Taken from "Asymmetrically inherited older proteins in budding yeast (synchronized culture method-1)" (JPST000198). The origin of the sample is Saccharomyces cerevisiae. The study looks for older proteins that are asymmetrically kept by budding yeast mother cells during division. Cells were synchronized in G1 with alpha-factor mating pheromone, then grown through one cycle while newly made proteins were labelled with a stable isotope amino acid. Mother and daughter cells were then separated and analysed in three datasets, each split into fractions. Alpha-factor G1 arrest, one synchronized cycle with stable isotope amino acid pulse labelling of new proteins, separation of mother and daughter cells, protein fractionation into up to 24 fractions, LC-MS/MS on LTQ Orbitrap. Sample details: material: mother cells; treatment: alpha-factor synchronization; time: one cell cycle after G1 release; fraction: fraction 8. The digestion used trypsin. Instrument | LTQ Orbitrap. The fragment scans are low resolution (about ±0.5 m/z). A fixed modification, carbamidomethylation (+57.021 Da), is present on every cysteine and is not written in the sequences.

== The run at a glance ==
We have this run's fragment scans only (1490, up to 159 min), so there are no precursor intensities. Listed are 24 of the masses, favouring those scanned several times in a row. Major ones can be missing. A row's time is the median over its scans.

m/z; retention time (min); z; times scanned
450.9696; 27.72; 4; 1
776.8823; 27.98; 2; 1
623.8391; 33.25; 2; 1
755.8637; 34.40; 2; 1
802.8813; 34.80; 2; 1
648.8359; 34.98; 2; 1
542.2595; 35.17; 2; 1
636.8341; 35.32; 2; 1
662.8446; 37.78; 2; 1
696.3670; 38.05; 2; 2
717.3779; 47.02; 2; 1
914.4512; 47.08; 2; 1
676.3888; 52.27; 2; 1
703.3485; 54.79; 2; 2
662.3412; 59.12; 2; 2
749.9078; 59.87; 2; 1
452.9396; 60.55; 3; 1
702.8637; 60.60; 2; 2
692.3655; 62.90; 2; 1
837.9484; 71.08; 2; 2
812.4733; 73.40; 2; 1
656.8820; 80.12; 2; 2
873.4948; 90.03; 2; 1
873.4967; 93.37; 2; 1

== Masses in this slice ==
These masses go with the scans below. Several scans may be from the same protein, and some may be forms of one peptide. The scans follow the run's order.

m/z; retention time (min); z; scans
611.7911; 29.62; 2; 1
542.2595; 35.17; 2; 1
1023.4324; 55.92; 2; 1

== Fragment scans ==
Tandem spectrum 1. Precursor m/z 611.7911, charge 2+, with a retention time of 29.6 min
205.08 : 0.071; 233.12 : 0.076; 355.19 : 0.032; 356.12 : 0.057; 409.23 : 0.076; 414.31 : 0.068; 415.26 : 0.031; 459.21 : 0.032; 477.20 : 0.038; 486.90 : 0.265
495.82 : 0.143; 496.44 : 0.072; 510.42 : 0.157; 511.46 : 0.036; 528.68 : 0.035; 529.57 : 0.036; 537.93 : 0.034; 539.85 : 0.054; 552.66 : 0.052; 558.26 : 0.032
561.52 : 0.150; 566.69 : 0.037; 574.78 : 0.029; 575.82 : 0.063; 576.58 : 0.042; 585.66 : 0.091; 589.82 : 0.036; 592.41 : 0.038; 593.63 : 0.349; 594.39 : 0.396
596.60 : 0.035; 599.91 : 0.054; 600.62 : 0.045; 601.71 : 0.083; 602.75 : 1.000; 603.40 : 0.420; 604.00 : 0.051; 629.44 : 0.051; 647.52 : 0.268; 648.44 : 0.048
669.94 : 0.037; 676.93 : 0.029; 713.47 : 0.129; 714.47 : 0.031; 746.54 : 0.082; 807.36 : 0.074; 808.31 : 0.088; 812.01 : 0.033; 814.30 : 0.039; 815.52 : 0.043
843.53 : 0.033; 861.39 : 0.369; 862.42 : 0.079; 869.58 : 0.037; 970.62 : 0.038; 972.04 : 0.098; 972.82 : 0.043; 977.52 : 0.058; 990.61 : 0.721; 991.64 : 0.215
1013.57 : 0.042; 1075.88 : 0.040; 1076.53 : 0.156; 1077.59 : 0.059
Best hit: TMEDVHTYVK [99%]
Fragment annotation: 409.23 y3 | 510.42 y4 | 647.52 y5 | 746.54 y6 | 861.39 y7 | 990.61 y8 | 495.82 y8²⁺ | 561.52 y9²⁺ | 233.12 b2 | 477.20 b4 | 713.47 b6 | 977.52 b8 | 1076.53 b9 | 629.44 y5-H2O | 843.53 y7-H2O | 486.90 y8-H2O²⁺ | 459.21 b4-H2O | 558.26 b5-H2O | 205.08 a2 | 602.75 precursor-H2O²⁺ | 511.46 y4 13C | 648.44 y5 13C | 714.47 b6 13C | 862.42 y7 13C | 991.64 y8 13C | 1077.59 b9 13C

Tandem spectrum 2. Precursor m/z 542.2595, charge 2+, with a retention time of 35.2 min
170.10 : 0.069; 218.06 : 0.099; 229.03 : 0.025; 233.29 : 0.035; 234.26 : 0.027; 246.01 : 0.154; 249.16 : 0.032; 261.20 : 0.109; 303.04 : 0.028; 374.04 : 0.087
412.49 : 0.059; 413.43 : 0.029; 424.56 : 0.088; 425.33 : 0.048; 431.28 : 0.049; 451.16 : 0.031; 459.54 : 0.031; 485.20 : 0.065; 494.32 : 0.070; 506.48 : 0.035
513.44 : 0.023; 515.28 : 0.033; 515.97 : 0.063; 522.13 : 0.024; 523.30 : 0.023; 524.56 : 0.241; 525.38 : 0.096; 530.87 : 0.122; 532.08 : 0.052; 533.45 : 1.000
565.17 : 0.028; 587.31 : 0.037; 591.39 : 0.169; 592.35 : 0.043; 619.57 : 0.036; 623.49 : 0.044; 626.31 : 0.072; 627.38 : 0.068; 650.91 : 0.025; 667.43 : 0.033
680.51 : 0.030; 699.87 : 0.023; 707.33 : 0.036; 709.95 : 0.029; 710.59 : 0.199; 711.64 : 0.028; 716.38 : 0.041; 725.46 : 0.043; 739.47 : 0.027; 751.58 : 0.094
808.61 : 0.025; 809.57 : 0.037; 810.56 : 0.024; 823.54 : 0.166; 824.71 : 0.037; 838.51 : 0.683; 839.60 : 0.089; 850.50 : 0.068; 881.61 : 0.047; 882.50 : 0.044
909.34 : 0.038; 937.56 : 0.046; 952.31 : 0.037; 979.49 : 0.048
Best hit: NMSQEFISK [99%]
Fragment annotation: 494.32 y4 | 623.49 y5 | 751.58 y6 | 838.51 y7 | 246.01 b2 | 850.50 b7 | 937.56 b8 | 229.03 b2-NH3 | 218.06 a2 | 533.45 precursor-H2O²⁺ | 839.60 y7 13C

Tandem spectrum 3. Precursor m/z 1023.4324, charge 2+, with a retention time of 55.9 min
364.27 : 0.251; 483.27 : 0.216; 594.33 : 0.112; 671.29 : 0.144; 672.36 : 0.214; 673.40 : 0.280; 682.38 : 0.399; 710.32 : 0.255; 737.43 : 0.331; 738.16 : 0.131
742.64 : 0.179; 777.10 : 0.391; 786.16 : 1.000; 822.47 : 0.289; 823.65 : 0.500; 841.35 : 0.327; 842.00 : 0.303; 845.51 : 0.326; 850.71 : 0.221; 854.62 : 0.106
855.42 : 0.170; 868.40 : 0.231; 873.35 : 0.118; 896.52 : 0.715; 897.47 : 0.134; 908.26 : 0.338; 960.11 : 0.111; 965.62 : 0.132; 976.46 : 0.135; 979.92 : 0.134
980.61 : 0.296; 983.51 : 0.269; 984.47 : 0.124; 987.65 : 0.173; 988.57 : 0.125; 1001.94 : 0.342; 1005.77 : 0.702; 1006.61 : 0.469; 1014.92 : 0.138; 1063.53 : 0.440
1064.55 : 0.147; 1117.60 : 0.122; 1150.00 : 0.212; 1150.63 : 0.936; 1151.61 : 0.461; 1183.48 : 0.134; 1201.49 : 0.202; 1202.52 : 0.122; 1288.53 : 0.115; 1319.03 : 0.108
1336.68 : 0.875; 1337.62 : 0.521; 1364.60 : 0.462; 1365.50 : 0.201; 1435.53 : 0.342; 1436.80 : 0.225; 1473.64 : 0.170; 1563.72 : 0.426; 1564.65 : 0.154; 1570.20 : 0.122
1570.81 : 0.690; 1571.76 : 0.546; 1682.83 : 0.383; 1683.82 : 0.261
Best hit: ACDEPHWSSMYAQLCGK(+6) [99%]
Fragment annotation: 483.27 y4 | 682.38 y6 | 845.51 y7 | 976.46 y8 | 1063.53 y9 | 1150.63 y10 | 1336.68 y11 | 1473.64 y12 | 737.43 y12²⁺ | 1570.81 y13 | 786.16 y13²⁺ | 850.71 y14²⁺ | 908.26 y15²⁺ | 710.32 b6 | 896.52 b7 | 983.51 b8 | 1201.49 b10 | 1364.60 b11 | 1435.53 b12 | 1563.72 b13 | 594.33 y5-NH3 | 1682.83 y14-NH3 | 1183.48 b10-H2O | 868.40 a7 | 897.47 b7 13C | 984.47 b8 13C | 1064.55 y9 13C | 1151.61 y10 13C | 1202.52 b10 13C | 1337.62 y11 13C | 1365.50 b11 13C | 1564.65 b13 13C | 1571.76 y13 13C | 1683.82 y14-NH3 13C

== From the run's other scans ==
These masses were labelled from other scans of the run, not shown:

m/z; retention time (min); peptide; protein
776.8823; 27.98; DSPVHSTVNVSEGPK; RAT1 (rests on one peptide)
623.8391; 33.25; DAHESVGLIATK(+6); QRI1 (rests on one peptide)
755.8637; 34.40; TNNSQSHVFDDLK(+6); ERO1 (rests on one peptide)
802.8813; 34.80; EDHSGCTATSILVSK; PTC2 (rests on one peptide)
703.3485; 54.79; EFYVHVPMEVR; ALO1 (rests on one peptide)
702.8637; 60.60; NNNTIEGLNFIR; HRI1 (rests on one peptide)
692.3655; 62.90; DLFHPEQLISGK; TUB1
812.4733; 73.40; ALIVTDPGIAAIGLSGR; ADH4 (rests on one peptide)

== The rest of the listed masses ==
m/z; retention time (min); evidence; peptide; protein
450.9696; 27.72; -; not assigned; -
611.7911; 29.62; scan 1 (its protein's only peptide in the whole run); TMEDVHTYVK; PTC1 (rests on one peptide)
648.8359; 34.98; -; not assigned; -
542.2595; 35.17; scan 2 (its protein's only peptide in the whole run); NMSQEFISK; PPT1 (rests on one peptide)
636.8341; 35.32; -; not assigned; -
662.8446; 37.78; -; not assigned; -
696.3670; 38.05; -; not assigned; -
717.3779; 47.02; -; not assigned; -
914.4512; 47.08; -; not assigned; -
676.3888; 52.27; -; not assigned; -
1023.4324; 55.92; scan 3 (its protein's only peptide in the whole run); ACDEPHWSSMYAQLCGK(+6); TIF4631 (or a close relative) (rests on one peptide)
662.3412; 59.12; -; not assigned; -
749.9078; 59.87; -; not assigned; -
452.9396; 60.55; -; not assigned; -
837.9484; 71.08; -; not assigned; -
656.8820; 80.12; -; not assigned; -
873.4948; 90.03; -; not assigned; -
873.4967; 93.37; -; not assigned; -